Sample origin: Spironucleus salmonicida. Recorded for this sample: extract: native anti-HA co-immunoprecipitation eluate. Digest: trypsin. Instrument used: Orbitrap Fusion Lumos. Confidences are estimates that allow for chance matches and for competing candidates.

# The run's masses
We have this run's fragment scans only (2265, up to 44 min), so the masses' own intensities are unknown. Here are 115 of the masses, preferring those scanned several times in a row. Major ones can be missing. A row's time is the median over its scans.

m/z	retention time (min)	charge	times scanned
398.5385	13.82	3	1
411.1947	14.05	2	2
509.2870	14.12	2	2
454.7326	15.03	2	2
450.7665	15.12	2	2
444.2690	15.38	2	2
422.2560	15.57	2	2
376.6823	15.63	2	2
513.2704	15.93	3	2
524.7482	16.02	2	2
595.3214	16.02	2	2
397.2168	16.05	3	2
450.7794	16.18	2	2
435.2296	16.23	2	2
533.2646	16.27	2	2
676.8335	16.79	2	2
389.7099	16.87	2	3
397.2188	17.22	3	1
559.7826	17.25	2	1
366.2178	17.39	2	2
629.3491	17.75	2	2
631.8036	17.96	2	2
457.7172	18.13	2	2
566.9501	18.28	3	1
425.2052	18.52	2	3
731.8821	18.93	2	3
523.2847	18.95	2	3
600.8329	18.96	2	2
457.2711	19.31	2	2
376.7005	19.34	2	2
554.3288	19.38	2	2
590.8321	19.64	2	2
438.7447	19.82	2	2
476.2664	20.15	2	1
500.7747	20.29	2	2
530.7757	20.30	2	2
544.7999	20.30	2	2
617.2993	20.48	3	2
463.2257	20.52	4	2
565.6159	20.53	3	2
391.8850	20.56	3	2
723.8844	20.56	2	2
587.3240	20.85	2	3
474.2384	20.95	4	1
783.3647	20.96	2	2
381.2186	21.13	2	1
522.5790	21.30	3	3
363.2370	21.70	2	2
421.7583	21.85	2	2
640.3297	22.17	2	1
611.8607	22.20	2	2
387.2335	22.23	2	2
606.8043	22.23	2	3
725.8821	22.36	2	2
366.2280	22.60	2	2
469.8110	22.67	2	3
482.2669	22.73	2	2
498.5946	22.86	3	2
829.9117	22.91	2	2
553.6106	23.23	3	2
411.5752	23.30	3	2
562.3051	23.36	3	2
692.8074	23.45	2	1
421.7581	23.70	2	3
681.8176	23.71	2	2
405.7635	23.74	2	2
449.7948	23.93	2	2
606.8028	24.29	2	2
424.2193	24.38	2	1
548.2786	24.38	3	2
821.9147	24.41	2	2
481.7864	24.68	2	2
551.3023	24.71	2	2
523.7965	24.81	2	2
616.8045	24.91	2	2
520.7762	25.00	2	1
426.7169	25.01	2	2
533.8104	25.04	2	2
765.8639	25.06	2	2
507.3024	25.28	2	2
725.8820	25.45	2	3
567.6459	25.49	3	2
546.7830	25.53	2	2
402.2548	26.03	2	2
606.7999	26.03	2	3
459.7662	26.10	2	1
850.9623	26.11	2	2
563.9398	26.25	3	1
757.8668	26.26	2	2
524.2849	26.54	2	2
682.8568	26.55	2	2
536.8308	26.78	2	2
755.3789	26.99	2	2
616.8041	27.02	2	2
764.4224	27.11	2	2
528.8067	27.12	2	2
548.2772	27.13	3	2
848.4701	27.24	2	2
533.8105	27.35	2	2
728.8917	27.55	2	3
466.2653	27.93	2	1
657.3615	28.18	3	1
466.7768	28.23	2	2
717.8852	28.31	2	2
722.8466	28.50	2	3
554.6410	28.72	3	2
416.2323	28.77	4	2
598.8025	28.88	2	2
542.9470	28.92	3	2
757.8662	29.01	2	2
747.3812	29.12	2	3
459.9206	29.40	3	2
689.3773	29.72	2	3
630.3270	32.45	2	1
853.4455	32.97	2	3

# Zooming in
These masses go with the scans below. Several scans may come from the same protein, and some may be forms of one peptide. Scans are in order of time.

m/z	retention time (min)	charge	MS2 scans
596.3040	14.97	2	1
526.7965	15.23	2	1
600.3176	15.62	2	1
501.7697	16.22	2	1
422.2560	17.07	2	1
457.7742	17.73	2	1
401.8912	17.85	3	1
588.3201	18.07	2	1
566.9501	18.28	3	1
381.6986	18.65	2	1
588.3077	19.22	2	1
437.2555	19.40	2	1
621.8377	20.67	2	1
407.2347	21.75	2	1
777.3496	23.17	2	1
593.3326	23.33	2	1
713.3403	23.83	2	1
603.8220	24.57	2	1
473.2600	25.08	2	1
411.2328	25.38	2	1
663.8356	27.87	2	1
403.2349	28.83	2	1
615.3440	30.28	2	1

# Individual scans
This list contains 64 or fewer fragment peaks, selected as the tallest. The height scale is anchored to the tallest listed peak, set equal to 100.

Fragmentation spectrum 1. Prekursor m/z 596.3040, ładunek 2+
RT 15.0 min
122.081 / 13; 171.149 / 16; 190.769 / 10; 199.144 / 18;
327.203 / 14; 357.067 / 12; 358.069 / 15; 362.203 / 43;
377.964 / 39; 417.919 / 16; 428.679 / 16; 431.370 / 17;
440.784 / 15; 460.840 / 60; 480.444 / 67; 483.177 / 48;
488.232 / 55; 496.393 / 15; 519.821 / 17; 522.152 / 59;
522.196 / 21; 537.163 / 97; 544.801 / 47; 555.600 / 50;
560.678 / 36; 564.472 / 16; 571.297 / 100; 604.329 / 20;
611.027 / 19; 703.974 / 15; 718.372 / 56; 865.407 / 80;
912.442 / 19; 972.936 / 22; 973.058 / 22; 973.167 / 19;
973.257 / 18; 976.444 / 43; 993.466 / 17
Annotation:
m/z 362.203: y3
m/z 604.329: y5
m/z 718.372: y6
m/z 865.407: y7
m/z 993.466: y8
m/z 199.144: b2
m/z 327.203: b3
m/z 976.444: y8-17
m/z 488.232: y8-18(2+)
m/z 171.149: a2
Proposed peptide: VVQM(ox)NEINTK
Probability correct: 99%
Protein: Chromodomain helicase-DNA-binding protein (SS50377_16913, V6LG44)

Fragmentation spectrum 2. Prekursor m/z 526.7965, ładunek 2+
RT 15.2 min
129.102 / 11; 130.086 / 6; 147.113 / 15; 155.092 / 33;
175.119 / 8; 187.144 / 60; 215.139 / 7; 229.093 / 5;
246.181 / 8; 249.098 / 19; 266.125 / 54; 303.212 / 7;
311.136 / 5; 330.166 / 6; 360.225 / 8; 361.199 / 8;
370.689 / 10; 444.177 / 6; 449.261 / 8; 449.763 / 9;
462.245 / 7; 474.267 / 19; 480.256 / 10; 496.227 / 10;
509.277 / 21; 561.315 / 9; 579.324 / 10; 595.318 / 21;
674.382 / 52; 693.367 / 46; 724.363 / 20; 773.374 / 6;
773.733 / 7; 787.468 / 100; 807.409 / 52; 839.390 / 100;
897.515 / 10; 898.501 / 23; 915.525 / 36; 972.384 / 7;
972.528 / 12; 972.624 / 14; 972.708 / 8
Annotation:
m/z 147.113: y1
m/z 246.181: y2
m/z 360.225: y3
m/z 474.267: y4
m/z 674.382: y6
m/z 787.468: y7
m/z 915.525: y8
m/z 266.125: b2
m/z 480.256: b4
m/z 579.324: b5
m/z 693.367: b6
m/z 807.409: b7
m/z 129.102: y1-18
m/z 130.086: y1-17
m/z 897.515: y8-18
m/z 898.501: y8-17
m/z 449.261: y8-18(2+)
m/z 249.098: b2-17
m/z 361.199: b3-18
m/z 462.245: b4-18
m/z 561.315: b5-18
m/z 187.144: int IT-28
m/z 215.139: int IT
m/z 229.093: int NN
m/z 449.763: y8-18(2+) iso1
Proposed peptide: HQITVNNVK
Probability correct: 99%
Protein: Uncharacterized protein (SS50377_13722, V6LRE6)

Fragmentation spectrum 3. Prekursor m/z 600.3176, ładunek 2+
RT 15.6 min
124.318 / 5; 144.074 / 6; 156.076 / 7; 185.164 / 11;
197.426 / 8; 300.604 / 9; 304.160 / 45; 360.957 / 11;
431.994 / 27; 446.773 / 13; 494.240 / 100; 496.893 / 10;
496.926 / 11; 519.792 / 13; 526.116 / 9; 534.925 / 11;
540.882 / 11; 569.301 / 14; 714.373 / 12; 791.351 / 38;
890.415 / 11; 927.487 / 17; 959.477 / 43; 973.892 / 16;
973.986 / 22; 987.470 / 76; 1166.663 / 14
Annotation:
m/z 304.160: y2
m/z 791.351: y6
m/z 890.415: y7
m/z 987.470: y8
m/z 494.240: y8(2+)
m/z 185.164: a2
Proposed peptide: IVPVEDKDER
Probability correct: 90%
Protein: Ribosomal protein L5 (SS50377_19211, V6LLC9)

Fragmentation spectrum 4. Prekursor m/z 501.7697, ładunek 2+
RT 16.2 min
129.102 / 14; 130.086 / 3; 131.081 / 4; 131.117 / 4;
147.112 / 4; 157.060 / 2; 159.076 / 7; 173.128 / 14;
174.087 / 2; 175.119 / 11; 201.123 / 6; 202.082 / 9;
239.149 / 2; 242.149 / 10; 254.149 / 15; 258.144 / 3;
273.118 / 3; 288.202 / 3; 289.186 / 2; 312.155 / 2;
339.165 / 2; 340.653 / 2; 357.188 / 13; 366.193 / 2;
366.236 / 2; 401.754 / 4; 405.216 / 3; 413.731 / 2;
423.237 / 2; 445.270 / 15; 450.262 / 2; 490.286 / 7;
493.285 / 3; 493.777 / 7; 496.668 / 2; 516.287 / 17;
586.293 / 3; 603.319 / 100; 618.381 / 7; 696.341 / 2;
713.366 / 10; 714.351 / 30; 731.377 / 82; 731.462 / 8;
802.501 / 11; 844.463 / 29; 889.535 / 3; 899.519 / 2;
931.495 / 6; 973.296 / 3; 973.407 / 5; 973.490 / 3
Annotation:
m/z 175.119: y1
m/z 288.202: y2
m/z 516.287: y4
m/z 603.319: y5
m/z 731.377: y6
m/z 366.193: y6(2+)
m/z 844.463: y7
m/z 931.495: y8
m/z 159.076: b2
m/z 586.293: y5-17
m/z 713.366: y6-18
m/z 714.351: y6-17
m/z 357.188: y6-18(2+)
m/z 413.731: y7-18(2+)
m/z 254.149: b3-18
m/z 131.081: a2
m/z 173.128: int SL-28
m/z 174.087: int SN-28
m/z 201.123: int SL
m/z 202.082: int SN
m/z 242.149: int LQ
Proposed peptide: ASLQSNNLR
Probability correct: 99%
Protein: Ankyrin repeat-containing protein (SS50377_18572, V6LCU4)

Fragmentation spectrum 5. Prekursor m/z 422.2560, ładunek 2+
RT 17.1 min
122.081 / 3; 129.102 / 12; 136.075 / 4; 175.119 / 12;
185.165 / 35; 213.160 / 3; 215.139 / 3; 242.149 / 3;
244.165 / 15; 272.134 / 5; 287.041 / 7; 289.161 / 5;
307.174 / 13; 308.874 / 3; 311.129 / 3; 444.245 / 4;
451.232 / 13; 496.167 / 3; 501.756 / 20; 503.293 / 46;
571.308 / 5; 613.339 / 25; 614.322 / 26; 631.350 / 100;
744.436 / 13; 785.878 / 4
Annotation:
m/z 175.119: y1
m/z 289.161: y2
m/z 503.293: y4
m/z 631.350: y5
m/z 744.436: y6
m/z 213.160: b2
m/z 272.134: y2-17
m/z 613.339: y5-18
m/z 614.322: y5-17
m/z 307.174: y5-18(2+)
m/z 185.165: a2
m/z 215.139: int TL
m/z 242.149: int IQ
Proposed peptide: VIQTLNR
Probability correct: 99%
Protein: Uncharacterized protein (SS50377_13722, V6LRE6)

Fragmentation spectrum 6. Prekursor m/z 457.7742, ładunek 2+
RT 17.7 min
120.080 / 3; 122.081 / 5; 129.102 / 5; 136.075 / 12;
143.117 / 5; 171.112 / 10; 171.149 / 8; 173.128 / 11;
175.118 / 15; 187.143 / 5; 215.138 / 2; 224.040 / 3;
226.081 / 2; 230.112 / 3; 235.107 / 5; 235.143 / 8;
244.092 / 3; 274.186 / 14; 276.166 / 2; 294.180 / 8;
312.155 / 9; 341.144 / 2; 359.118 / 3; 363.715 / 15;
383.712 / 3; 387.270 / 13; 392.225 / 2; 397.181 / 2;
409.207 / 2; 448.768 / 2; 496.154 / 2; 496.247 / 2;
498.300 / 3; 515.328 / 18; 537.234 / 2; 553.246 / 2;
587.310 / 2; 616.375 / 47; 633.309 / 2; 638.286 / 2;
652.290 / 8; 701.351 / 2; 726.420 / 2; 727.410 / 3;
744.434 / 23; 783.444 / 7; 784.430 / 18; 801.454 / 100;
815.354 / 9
Annotation:
m/z 175.118: y1
m/z 274.186: y2
m/z 387.270: y3
m/z 515.328: y4
m/z 616.375: y5
m/z 744.434: y6
m/z 801.454: y7
m/z 171.112: b2
m/z 498.300: y4-17
m/z 726.420: y6-18
m/z 727.410: y6-17
m/z 363.715: y6-18(2+)
m/z 783.444: y7-18
m/z 784.430: y7-17
m/z 392.225: y7-18(2+)
m/z 143.117: a2
m/z 448.768: precursor-18(2+)
m/z 230.112: int QT
Proposed peptide: IGQTQIVR
Probability correct: 99%
Protein: Chromodomain helicase-DNA-binding protein (SS50377_16913, V6LG44)

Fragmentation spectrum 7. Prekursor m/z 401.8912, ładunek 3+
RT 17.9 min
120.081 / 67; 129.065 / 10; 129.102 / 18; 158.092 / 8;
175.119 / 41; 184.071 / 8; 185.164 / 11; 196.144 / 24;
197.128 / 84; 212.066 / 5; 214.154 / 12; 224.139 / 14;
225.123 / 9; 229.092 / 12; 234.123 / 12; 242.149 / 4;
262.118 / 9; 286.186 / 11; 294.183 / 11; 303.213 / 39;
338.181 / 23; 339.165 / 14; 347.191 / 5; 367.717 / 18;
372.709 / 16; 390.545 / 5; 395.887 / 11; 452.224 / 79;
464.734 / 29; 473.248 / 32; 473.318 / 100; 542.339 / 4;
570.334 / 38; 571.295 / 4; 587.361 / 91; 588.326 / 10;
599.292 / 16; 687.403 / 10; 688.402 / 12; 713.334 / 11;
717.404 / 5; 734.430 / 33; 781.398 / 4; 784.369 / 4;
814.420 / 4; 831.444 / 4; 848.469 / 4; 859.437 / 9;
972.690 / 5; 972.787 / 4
Annotation:
m/z 175.119: y1
m/z 303.213: y2
m/z 473.318: y4
m/z 587.361: y5
m/z 294.183: y5(2+)
m/z 734.430: y6
m/z 367.717: y6(2+)
m/z 848.469: y7
m/z 242.149: b2
m/z 158.092: y1-17
m/z 286.186: y2-17
m/z 570.334: y5-17
m/z 717.404: y6-17
m/z 831.444: y7-17
m/z 473.248: y8-17(2+)
m/z 224.139: b2-18
m/z 225.123: b2-17
m/z 338.181: b3-18
m/z 339.165: b3-17
m/z 452.224: b4-18
m/z 599.292: b5-18
m/z 713.334: b6-18
m/z 784.369: b7-18
m/z 214.154: a2
m/z 395.887: precursor-18(3+)
m/z 229.092: int NN
m/z 234.123: int NF-28
m/z 262.118: int NF
m/z 120.081: F immonium
Proposed peptide: QLNNFNAVKR
Probability correct: 99%
Protein: Uncharacterized protein (SS50377_13722, V6LRE6)

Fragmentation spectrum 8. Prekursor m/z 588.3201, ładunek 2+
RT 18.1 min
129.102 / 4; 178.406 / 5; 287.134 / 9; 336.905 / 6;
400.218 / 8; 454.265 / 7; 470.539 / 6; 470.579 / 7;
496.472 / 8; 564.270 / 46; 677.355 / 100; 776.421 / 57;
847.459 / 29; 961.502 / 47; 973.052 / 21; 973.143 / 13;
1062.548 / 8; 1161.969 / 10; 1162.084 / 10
Annotation:
m/z 564.270: y5
m/z 677.355: y6
m/z 776.421: y7
m/z 847.459: y8
m/z 961.502: y9
m/z 1062.548: y10
m/z 400.218: b4
m/z 287.134: int TNA
Proposed peptide: LTNAVISQSSR
Probability correct: 95%
Protein: Uncharacterized protein (SS50377_13722, V6LRE6)

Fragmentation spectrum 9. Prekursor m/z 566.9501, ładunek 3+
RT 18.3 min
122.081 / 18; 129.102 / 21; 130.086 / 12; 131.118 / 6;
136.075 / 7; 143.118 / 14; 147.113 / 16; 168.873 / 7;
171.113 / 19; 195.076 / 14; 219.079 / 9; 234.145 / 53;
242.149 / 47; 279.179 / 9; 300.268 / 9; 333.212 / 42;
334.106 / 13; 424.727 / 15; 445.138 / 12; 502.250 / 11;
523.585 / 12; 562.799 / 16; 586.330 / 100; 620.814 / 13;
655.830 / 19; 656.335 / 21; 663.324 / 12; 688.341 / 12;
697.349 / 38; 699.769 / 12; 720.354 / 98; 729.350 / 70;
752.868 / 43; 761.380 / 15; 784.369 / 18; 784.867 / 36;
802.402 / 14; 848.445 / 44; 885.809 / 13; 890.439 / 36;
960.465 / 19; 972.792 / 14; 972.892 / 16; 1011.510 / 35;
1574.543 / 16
Annotation:
m/z 147.113: y1
m/z 234.145: y2
m/z 333.212: y3
m/z 663.324: y6
m/z 720.354: y7
m/z 848.445: y8
m/z 424.727: y8(2+)
m/z 1011.510: y9
m/z 562.799: y10(2+)
m/z 655.830: y12(2+)
m/z 729.350: y13(2+)
m/z 242.149: b2
m/z 129.102: y1-18
m/z 130.086: y1-17
m/z 697.349: y13-64(2+)
m/z 784.369: y14-18(2+)
m/z 784.867: y14-17(2+)
m/z 219.079: int M(ox)A
m/z 334.106: int M(ox)AD
m/z 136.075: Y immonium
m/z 656.335: y12(2+) iso1
Proposed peptide: IQM(ox)ADLYKGNTDVSK
Probability correct: 99%
Protein: Ribosomal protein L5 (SS50377_19211, V6LLC9)

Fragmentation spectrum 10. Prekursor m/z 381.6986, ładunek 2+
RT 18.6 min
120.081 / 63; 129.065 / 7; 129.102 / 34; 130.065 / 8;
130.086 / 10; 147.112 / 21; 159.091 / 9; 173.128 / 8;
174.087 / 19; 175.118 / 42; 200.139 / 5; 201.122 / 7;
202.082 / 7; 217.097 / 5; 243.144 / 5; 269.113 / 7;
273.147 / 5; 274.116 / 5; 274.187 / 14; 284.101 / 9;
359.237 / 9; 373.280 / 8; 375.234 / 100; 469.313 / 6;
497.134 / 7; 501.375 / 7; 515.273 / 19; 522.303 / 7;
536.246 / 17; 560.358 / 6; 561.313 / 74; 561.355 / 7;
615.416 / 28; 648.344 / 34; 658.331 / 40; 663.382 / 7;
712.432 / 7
Annotation: -
Proposed peptide: no reliable match

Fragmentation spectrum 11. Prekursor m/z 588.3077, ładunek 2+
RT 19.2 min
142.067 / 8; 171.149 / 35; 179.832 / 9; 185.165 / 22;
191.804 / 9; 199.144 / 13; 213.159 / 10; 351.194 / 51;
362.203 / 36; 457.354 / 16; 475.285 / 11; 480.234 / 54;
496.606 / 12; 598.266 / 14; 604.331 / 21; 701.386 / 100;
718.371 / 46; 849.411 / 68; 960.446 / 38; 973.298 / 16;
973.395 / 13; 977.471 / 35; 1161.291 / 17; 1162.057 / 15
Against scan 1, the neutral mass is about 15.99 Da lighter. Recurring here: that scan's b2, y3, y5 and y6. Shifted by that mass: scan 1's y7 to 849.411, y8 to 977.471.
Annotation:
m/z 362.203: y3
m/z 475.285: y4
m/z 604.331: y5
m/z 718.371: y6
m/z 849.411: y7
m/z 977.471: y8
m/z 199.144: b2
m/z 960.446: y8-17
m/z 480.234: y8-18(2+)
m/z 171.149: a2
Proposed peptide: VVQMNEINTK
Probability correct: 99%
Protein: Chromodomain helicase-DNA-binding protein (SS50377_16913, V6LG44)

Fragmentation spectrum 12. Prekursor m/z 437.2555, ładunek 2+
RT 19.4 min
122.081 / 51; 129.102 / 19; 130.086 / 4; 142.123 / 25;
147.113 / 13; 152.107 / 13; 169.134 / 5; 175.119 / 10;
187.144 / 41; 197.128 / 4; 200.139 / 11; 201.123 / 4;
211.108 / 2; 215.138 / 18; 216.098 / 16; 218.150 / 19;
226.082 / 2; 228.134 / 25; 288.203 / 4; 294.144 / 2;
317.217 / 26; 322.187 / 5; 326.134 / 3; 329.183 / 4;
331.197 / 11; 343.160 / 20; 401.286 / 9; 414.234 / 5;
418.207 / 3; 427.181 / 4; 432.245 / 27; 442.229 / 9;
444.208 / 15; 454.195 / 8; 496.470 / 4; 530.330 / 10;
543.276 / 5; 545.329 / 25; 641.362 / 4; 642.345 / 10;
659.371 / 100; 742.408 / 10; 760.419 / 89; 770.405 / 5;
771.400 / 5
Annotation:
m/z 147.113: y1
m/z 218.150: y2
m/z 317.217: y3
m/z 432.245: y4
m/z 545.329: y5
m/z 659.371: y6
m/z 760.419: y7
m/z 215.138: b2
m/z 329.183: b3
m/z 129.102: y1-18
m/z 130.086: y1-17
m/z 200.139: y2-18
m/z 201.123: y2-17
m/z 414.234: y4-18
m/z 641.362: y6-18
m/z 642.345: y6-17
m/z 742.408: y7-18
m/z 197.128: b2-18
m/z 187.144: a2
m/z 216.098: int TN
m/z 228.134: int NL
m/z 343.160: int NLD
m/z 442.229: int NLDV
m/z 444.208: int TNLD
Proposed peptide: LTNLDVAK
Probability correct: 99%
Protein: Chromodomain helicase-DNA-binding protein (SS50377_16913, V6LG44)

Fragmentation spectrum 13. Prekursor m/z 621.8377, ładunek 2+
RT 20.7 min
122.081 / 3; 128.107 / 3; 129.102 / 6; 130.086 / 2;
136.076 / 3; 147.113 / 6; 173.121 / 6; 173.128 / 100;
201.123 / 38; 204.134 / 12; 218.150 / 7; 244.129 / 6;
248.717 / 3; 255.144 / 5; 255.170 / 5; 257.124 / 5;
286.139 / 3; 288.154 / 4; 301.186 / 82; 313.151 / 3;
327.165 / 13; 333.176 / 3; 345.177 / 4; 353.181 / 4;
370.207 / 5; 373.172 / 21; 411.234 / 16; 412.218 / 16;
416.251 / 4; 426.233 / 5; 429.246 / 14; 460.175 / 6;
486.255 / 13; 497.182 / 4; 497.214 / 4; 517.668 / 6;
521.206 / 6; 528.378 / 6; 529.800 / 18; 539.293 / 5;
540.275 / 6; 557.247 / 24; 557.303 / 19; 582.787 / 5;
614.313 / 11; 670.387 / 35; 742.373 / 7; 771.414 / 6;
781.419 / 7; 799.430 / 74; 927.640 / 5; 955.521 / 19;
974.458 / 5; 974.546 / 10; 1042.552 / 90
Annotation:
m/z 147.113: y1
m/z 204.134: y2
m/z 301.186: y3
m/z 429.246: y4
m/z 557.303: y5
m/z 670.387: y6
m/z 799.430: y7
m/z 955.521: y9
m/z 1042.552: y10
m/z 201.123: b2
m/z 288.154: b3
m/z 345.177: b4
m/z 129.102: y1-18
m/z 130.086: y1-17
m/z 411.234: y4-18
m/z 412.218: y4-17
m/z 540.275: y5-17
m/z 781.419: y7-18
m/z 327.165: b4-18
m/z 426.233: b5-18
m/z 173.128: a2
m/z 244.129: int SGV
m/z 257.124: int QQ
m/z 286.139: int GVE
m/z 370.207: int IQQ
m/z 373.172: int SGVE
Proposed peptide: SISGVEIQQPGK
Probability correct: 99%
Protein: Chromodomain helicase-DNA-binding protein (SS50377_16913, V6LG44)

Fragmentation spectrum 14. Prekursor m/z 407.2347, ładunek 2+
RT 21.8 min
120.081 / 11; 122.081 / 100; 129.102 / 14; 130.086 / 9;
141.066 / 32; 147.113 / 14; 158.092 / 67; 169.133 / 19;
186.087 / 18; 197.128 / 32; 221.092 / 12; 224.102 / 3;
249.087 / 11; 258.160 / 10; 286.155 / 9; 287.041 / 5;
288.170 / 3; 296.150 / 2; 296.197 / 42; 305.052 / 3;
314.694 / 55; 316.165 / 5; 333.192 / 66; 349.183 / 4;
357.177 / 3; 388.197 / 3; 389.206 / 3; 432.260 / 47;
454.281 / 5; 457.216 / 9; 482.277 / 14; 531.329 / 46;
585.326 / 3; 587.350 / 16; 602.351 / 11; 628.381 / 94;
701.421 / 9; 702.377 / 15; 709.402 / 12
Annotation:
m/z 147.113: y1
m/z 333.192: y2
m/z 432.260: y3
m/z 531.329: y4
m/z 628.381: y5
m/z 314.694: y5(2+)
m/z 186.087: b2
m/z 129.102: y1-18
m/z 130.086: y1-17
m/z 316.165: y2-17
m/z 158.092: a2
m/z 169.133: int PV-28
m/z 197.128: int PV
m/z 258.160: int VW-28
m/z 286.155: int VW
m/z 296.197: int PVV
m/z 482.277: int PVVW
Proposed peptide: NAPVVWK
Probability correct: 99%
Protein: Chromodomain helicase-DNA-binding protein (SS50377_16913, V6LG44)

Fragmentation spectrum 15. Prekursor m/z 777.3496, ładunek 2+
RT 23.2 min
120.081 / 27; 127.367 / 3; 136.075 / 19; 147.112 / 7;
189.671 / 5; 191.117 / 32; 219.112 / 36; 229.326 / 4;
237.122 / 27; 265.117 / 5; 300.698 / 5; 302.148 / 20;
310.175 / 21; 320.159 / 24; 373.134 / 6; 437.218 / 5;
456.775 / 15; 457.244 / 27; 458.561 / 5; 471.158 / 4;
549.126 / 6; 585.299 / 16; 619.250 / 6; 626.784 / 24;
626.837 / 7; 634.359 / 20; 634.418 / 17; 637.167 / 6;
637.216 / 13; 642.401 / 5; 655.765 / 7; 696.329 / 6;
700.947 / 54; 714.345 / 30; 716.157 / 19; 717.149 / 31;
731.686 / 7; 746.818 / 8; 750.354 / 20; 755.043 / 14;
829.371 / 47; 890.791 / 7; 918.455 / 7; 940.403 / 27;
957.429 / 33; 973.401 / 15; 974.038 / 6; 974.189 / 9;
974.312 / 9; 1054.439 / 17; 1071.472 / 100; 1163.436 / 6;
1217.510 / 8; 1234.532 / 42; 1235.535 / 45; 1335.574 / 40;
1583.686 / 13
Annotation:
m/z 147.112: y1
m/z 310.175: y2
m/z 457.244: y3
m/z 585.299: y4
m/z 714.345: y5
m/z 829.371: y6
m/z 957.429: y7
m/z 1071.472: y8
m/z 1234.532: y9
m/z 1335.574: y10
m/z 219.112: b2
m/z 320.159: b3
m/z 696.329: y5-18
m/z 940.403: y7-17
m/z 1054.439: y8-17
m/z 1217.510: y9-17
m/z 302.148: b3-18
m/z 191.117: a2
m/z 237.122: int TY-28
m/z 265.117: int TY
m/z 373.134: int QDE
m/z 120.081: F immonium
m/z 136.075: Y immonium
m/z 1235.535: y9 iso1
Proposed peptide: FATYNQDEQFYK
Probability correct: 99%
Protein: Uncharacterized protein (SS50377_13722, V6LRE6)

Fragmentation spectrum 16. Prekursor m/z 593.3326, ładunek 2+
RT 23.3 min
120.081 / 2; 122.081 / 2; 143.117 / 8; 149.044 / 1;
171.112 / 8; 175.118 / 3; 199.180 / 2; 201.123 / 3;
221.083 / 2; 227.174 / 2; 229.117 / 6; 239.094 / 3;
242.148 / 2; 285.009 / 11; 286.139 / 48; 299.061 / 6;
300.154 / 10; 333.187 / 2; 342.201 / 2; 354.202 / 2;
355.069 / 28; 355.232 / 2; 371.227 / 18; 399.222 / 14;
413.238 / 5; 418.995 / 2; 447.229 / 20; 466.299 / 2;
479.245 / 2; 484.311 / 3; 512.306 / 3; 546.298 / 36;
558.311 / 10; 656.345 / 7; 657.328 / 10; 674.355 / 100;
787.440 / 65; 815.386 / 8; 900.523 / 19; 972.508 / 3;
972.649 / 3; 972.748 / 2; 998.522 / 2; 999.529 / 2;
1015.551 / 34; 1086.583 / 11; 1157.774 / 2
Annotation:
m/z 175.118: y1
m/z 333.187: y3
m/z 447.229: y4
m/z 546.298: y5
m/z 674.355: y6
m/z 787.440: y7
m/z 900.523: y8
m/z 1015.551: y9
m/z 1086.583: y10
m/z 171.112: b2
m/z 286.139: b3
m/z 399.222: b4
m/z 512.306: b5
m/z 656.345: y6-18
m/z 657.328: y6-17
m/z 998.522: y9-17
m/z 143.117: a2
m/z 371.227: a4
m/z 484.311: a5
m/z 199.180: int LI-28
m/z 201.123: int DL-28
m/z 227.174: int LI
m/z 229.117: int DL
m/z 242.148: int IQ
m/z 300.154: int ADL
m/z 342.201: int DLI
m/z 355.232: int LIQ
m/z 413.238: int ADLI
Proposed peptide: VADLIQVNSAR
Probability correct: 99%
Protein: Uncharacterized protein (SS50377_13722, V6LRE6)

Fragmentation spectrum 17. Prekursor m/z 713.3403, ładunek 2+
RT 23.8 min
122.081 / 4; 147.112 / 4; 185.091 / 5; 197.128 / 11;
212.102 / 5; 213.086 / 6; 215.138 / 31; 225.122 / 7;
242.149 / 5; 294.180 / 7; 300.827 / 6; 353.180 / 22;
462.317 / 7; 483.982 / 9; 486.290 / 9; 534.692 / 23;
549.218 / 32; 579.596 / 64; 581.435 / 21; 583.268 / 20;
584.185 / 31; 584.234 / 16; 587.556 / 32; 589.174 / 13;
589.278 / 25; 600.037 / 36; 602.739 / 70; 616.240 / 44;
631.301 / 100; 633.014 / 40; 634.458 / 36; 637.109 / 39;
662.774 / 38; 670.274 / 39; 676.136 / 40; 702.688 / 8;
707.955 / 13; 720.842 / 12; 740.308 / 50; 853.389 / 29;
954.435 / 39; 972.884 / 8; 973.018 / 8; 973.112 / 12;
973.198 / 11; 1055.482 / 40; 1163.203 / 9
Annotation:
m/z 147.112: y1
m/z 294.180: y2
m/z 740.308: y6
m/z 853.389: y7
m/z 954.435: y8
m/z 1055.482: y9
m/z 583.268: y10-18(2+)
m/z 225.122: b2-18
m/z 353.180: b3-18
m/z 215.138: a2
Proposed peptide: EIQTTLDSDEFK
Probability correct: 99%
Protein: Uncharacterized protein (SS50377_13722, V6LRE6)

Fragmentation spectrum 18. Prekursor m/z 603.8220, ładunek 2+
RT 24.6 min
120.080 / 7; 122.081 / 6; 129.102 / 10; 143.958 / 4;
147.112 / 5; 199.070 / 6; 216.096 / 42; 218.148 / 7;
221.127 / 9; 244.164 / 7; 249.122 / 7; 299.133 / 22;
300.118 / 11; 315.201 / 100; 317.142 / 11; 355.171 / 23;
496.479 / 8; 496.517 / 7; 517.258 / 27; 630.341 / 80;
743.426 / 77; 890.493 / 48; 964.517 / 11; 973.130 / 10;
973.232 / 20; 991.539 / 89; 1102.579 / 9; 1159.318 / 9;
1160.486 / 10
Annotation:
m/z 147.112: y1
m/z 218.148: y2
m/z 315.201: y3
m/z 517.258: y5
m/z 630.341: y6
m/z 743.426: y7
m/z 890.493: y8
m/z 991.539: y9
m/z 216.096: b2
m/z 317.142: b3
m/z 129.102: y1-18
m/z 1102.579: y10-17
m/z 199.070: b2-17
m/z 299.133: b3-18
m/z 300.118: b3-17
m/z 221.127: int TF-28
m/z 249.122: int TF
m/z 120.080: F immonium
Proposed peptide: SQTFIISDPAK
Probability correct: 99%
Protein: Chromodomain helicase-DNA-binding protein (SS50377_16913, V6LG44)

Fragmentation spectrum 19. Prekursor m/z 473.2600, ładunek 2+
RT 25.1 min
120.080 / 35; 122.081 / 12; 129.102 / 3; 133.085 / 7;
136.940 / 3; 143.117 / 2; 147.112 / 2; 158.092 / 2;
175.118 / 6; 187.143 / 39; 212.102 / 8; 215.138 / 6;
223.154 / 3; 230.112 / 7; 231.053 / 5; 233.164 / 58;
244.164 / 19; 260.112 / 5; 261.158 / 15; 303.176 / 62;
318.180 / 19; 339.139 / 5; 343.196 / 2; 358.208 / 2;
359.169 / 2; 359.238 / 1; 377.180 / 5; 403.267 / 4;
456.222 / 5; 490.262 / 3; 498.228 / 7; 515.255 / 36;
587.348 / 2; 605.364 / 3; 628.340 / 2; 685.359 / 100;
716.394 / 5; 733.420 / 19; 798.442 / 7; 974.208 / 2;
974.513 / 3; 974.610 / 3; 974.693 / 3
Annotation:
m/z 175.118: y1
m/z 303.176: y2
m/z 515.255: y4
m/z 628.340: y5
m/z 685.359: y6
m/z 798.442: y7
m/z 261.158: b2
m/z 318.180: b3
m/z 158.092: y1-17
m/z 498.228: y4-17
m/z 233.164: a2
m/z 120.080: F immonium
Proposed peptide: FIGLPDQR
Probability correct: 99%
Protein: Ankyrin repeat-containing protein (SS50377_18572, V6LCU4)

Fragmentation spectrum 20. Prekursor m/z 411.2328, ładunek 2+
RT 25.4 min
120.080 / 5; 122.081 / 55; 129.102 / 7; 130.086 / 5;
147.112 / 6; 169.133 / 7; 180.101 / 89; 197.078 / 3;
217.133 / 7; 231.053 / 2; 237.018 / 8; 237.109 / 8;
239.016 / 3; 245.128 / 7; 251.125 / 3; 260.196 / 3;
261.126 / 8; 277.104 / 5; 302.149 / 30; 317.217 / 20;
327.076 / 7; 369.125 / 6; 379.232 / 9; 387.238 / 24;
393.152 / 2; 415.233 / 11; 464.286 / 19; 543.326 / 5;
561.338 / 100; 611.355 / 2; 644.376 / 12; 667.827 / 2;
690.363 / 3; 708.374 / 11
Annotation:
m/z 147.112: y1
m/z 260.196: y2
m/z 317.217: y3
m/z 464.286: y4
m/z 561.338: y5
m/z 708.374: y6
m/z 261.126: b2
m/z 129.102: y1-18
m/z 130.086: y1-17
m/z 644.376: y6-64
m/z 611.355: b6-64
m/z 379.232: precursor-64(2+)
m/z 302.149: int PFG
m/z 415.233: int PFGL
m/z 120.080: F immonium
Proposed peptide: IM(ox)PFGLK
Probability correct: 99%
Protein: Uncharacterized protein (SS50377_13722, V6LRE6)

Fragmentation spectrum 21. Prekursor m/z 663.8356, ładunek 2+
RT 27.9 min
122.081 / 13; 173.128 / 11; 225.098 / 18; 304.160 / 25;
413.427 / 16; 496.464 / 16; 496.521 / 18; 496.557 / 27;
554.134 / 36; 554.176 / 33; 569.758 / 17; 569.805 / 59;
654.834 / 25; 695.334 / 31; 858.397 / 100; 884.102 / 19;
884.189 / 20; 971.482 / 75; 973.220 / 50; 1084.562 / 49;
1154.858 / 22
Annotation:
m/z 304.160: y2
m/z 695.334: y5
m/z 858.397: y6
m/z 971.482: y7
m/z 1084.562: y8
m/z 225.098: b2-18
m/z 654.834: precursor-18(2+)
Proposed peptide: QNILYIYDER
Probability correct: 99%
Protein: Chromodomain helicase-DNA-binding protein (SS50377_16913, V6LG44)

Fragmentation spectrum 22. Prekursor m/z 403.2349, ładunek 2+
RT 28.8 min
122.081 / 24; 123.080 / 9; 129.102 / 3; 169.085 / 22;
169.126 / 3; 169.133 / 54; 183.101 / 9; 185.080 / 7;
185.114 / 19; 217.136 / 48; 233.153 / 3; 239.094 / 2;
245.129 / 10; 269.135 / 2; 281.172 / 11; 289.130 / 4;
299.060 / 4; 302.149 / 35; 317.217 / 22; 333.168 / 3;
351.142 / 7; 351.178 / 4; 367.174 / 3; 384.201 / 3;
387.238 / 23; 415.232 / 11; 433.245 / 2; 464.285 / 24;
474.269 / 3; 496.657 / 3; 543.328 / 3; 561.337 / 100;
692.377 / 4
Compared with scan 20, this peptide measures about 16.00 Da lighter. Recurring here: that scan's y3, y4 and y5. Shifted by that mass: that scan's b2 to 245.129, y6 to 692.377.
Annotation:
m/z 317.217: y3
m/z 464.285: y4
m/z 561.337: y5
m/z 281.172: y5(2+)
m/z 692.377: y6
m/z 245.129: b2
m/z 129.102: y1-18
m/z 217.136: a2
m/z 302.149: int PFG
m/z 415.232: int PFGL
Proposed peptide: IMPFGLK
Probability correct: 98%
Protein: Uncharacterized protein (SS50377_13722, V6LRE6)

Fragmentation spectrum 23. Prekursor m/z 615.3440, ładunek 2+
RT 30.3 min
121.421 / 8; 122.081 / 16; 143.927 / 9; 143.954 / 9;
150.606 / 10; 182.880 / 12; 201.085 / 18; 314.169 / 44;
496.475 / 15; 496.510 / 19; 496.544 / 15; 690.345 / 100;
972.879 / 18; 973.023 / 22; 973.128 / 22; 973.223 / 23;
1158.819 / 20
Annotation:
m/z 690.345: y6
m/z 201.085: b2
m/z 314.169: b3
Proposed peptide: AEILIPVDMTK
Probability correct: 90%
Protein: Chromodomain helicase-DNA-binding protein (SS50377_16913, V6LG44)

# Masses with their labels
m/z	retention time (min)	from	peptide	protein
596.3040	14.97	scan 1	VVQM(ox)NEINTK	Chromodomain helicase-DNA-binding protein (V6LG44)
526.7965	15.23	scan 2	HQITVNNVK	Uncharacterized protein (V6LRE6)
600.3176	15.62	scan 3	IVPVEDKDER	Ribosomal protein L5 (V6LLC9)
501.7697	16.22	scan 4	ASLQSNNLR	Ankyrin repeat-containing protein (V6LCU4)
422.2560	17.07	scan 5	VIQTLNR	Uncharacterized protein (V6LRE6)
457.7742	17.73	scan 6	IGQTQIVR	Chromodomain helicase-DNA-binding protein (V6LG44)
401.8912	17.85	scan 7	QLNNFNAVKR	Uncharacterized protein (V6LRE6)
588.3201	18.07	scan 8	LTNAVISQSSR	Uncharacterized protein (V6LRE6)
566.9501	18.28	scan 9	IQM(ox)ADLYKGNTDVSK	Ribosomal protein L5 (V6LLC9)
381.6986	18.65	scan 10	unlabelled	-
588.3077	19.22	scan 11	VVQMNEINTK	Chromodomain helicase-DNA-binding protein (V6LG44)
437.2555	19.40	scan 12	LTNLDVAK	Chromodomain helicase-DNA-binding protein (V6LG44)
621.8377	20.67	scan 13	SISGVEIQQPGK	Chromodomain helicase-DNA-binding protein (V6LG44)
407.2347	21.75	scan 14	NAPVVWK	Chromodomain helicase-DNA-binding protein (V6LG44)
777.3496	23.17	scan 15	FATYNQDEQFYK	Uncharacterized protein (V6LRE6)
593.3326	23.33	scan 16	VADLIQVNSAR	Uncharacterized protein (V6LRE6)
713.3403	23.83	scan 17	EIQTTLDSDEFK	Uncharacterized protein (V6LRE6)
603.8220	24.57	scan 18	SQTFIISDPAK	Chromodomain helicase-DNA-binding protein (V6LG44)
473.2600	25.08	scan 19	FIGLPDQR	Ankyrin repeat-containing protein (V6LCU4)
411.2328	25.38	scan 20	IM(ox)PFGLK	Uncharacterized protein (V6LRE6)
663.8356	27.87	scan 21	QNILYIYDER	Chromodomain helicase-DNA-binding protein (V6LG44)
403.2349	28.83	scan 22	IMPFGLK	Uncharacterized protein (V6LRE6)
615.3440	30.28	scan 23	AEILIPVDMTK	Chromodomain helicase-DNA-binding protein (V6LG44)

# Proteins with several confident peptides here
- Scans 1, 6, 11, 12, 13, 14, 18, 21 and 23: 8 peptides of Chromodomain helicase-DNA-binding protein (SS50377_16913, V6LG44). These scans cover residues 367-376, 920-930, 1111-1118, 1352-1361, 1657-1664, 1895-1906, 2024-2030 and 2211-2221 of its 2322 residues.
- Scans 2, 5, 7, 8, 15, 16, 17, 20 and 22: 8 peptides of Uncharacterized protein (SS50377_13722, V6LRE6). These scans cover residues 302-312, 561-572, 978-996, 1125-1131, 1285-1291, 1627-1637 and 1655-1666 of its 1757 residues.
- Scans 3 and 9: 2 peptides of Ribosomal protein L5 (SS50377_19211, V6LLC9). These scans cover residues 113-137 of its 290 residues.
- Scans 4 and 19: 2 peptides of Ankyrin repeat-containing protein (SS50377_18572, V6LCU4). These scans cover residues 447-455 and 1283-1290 of its 1796 residues.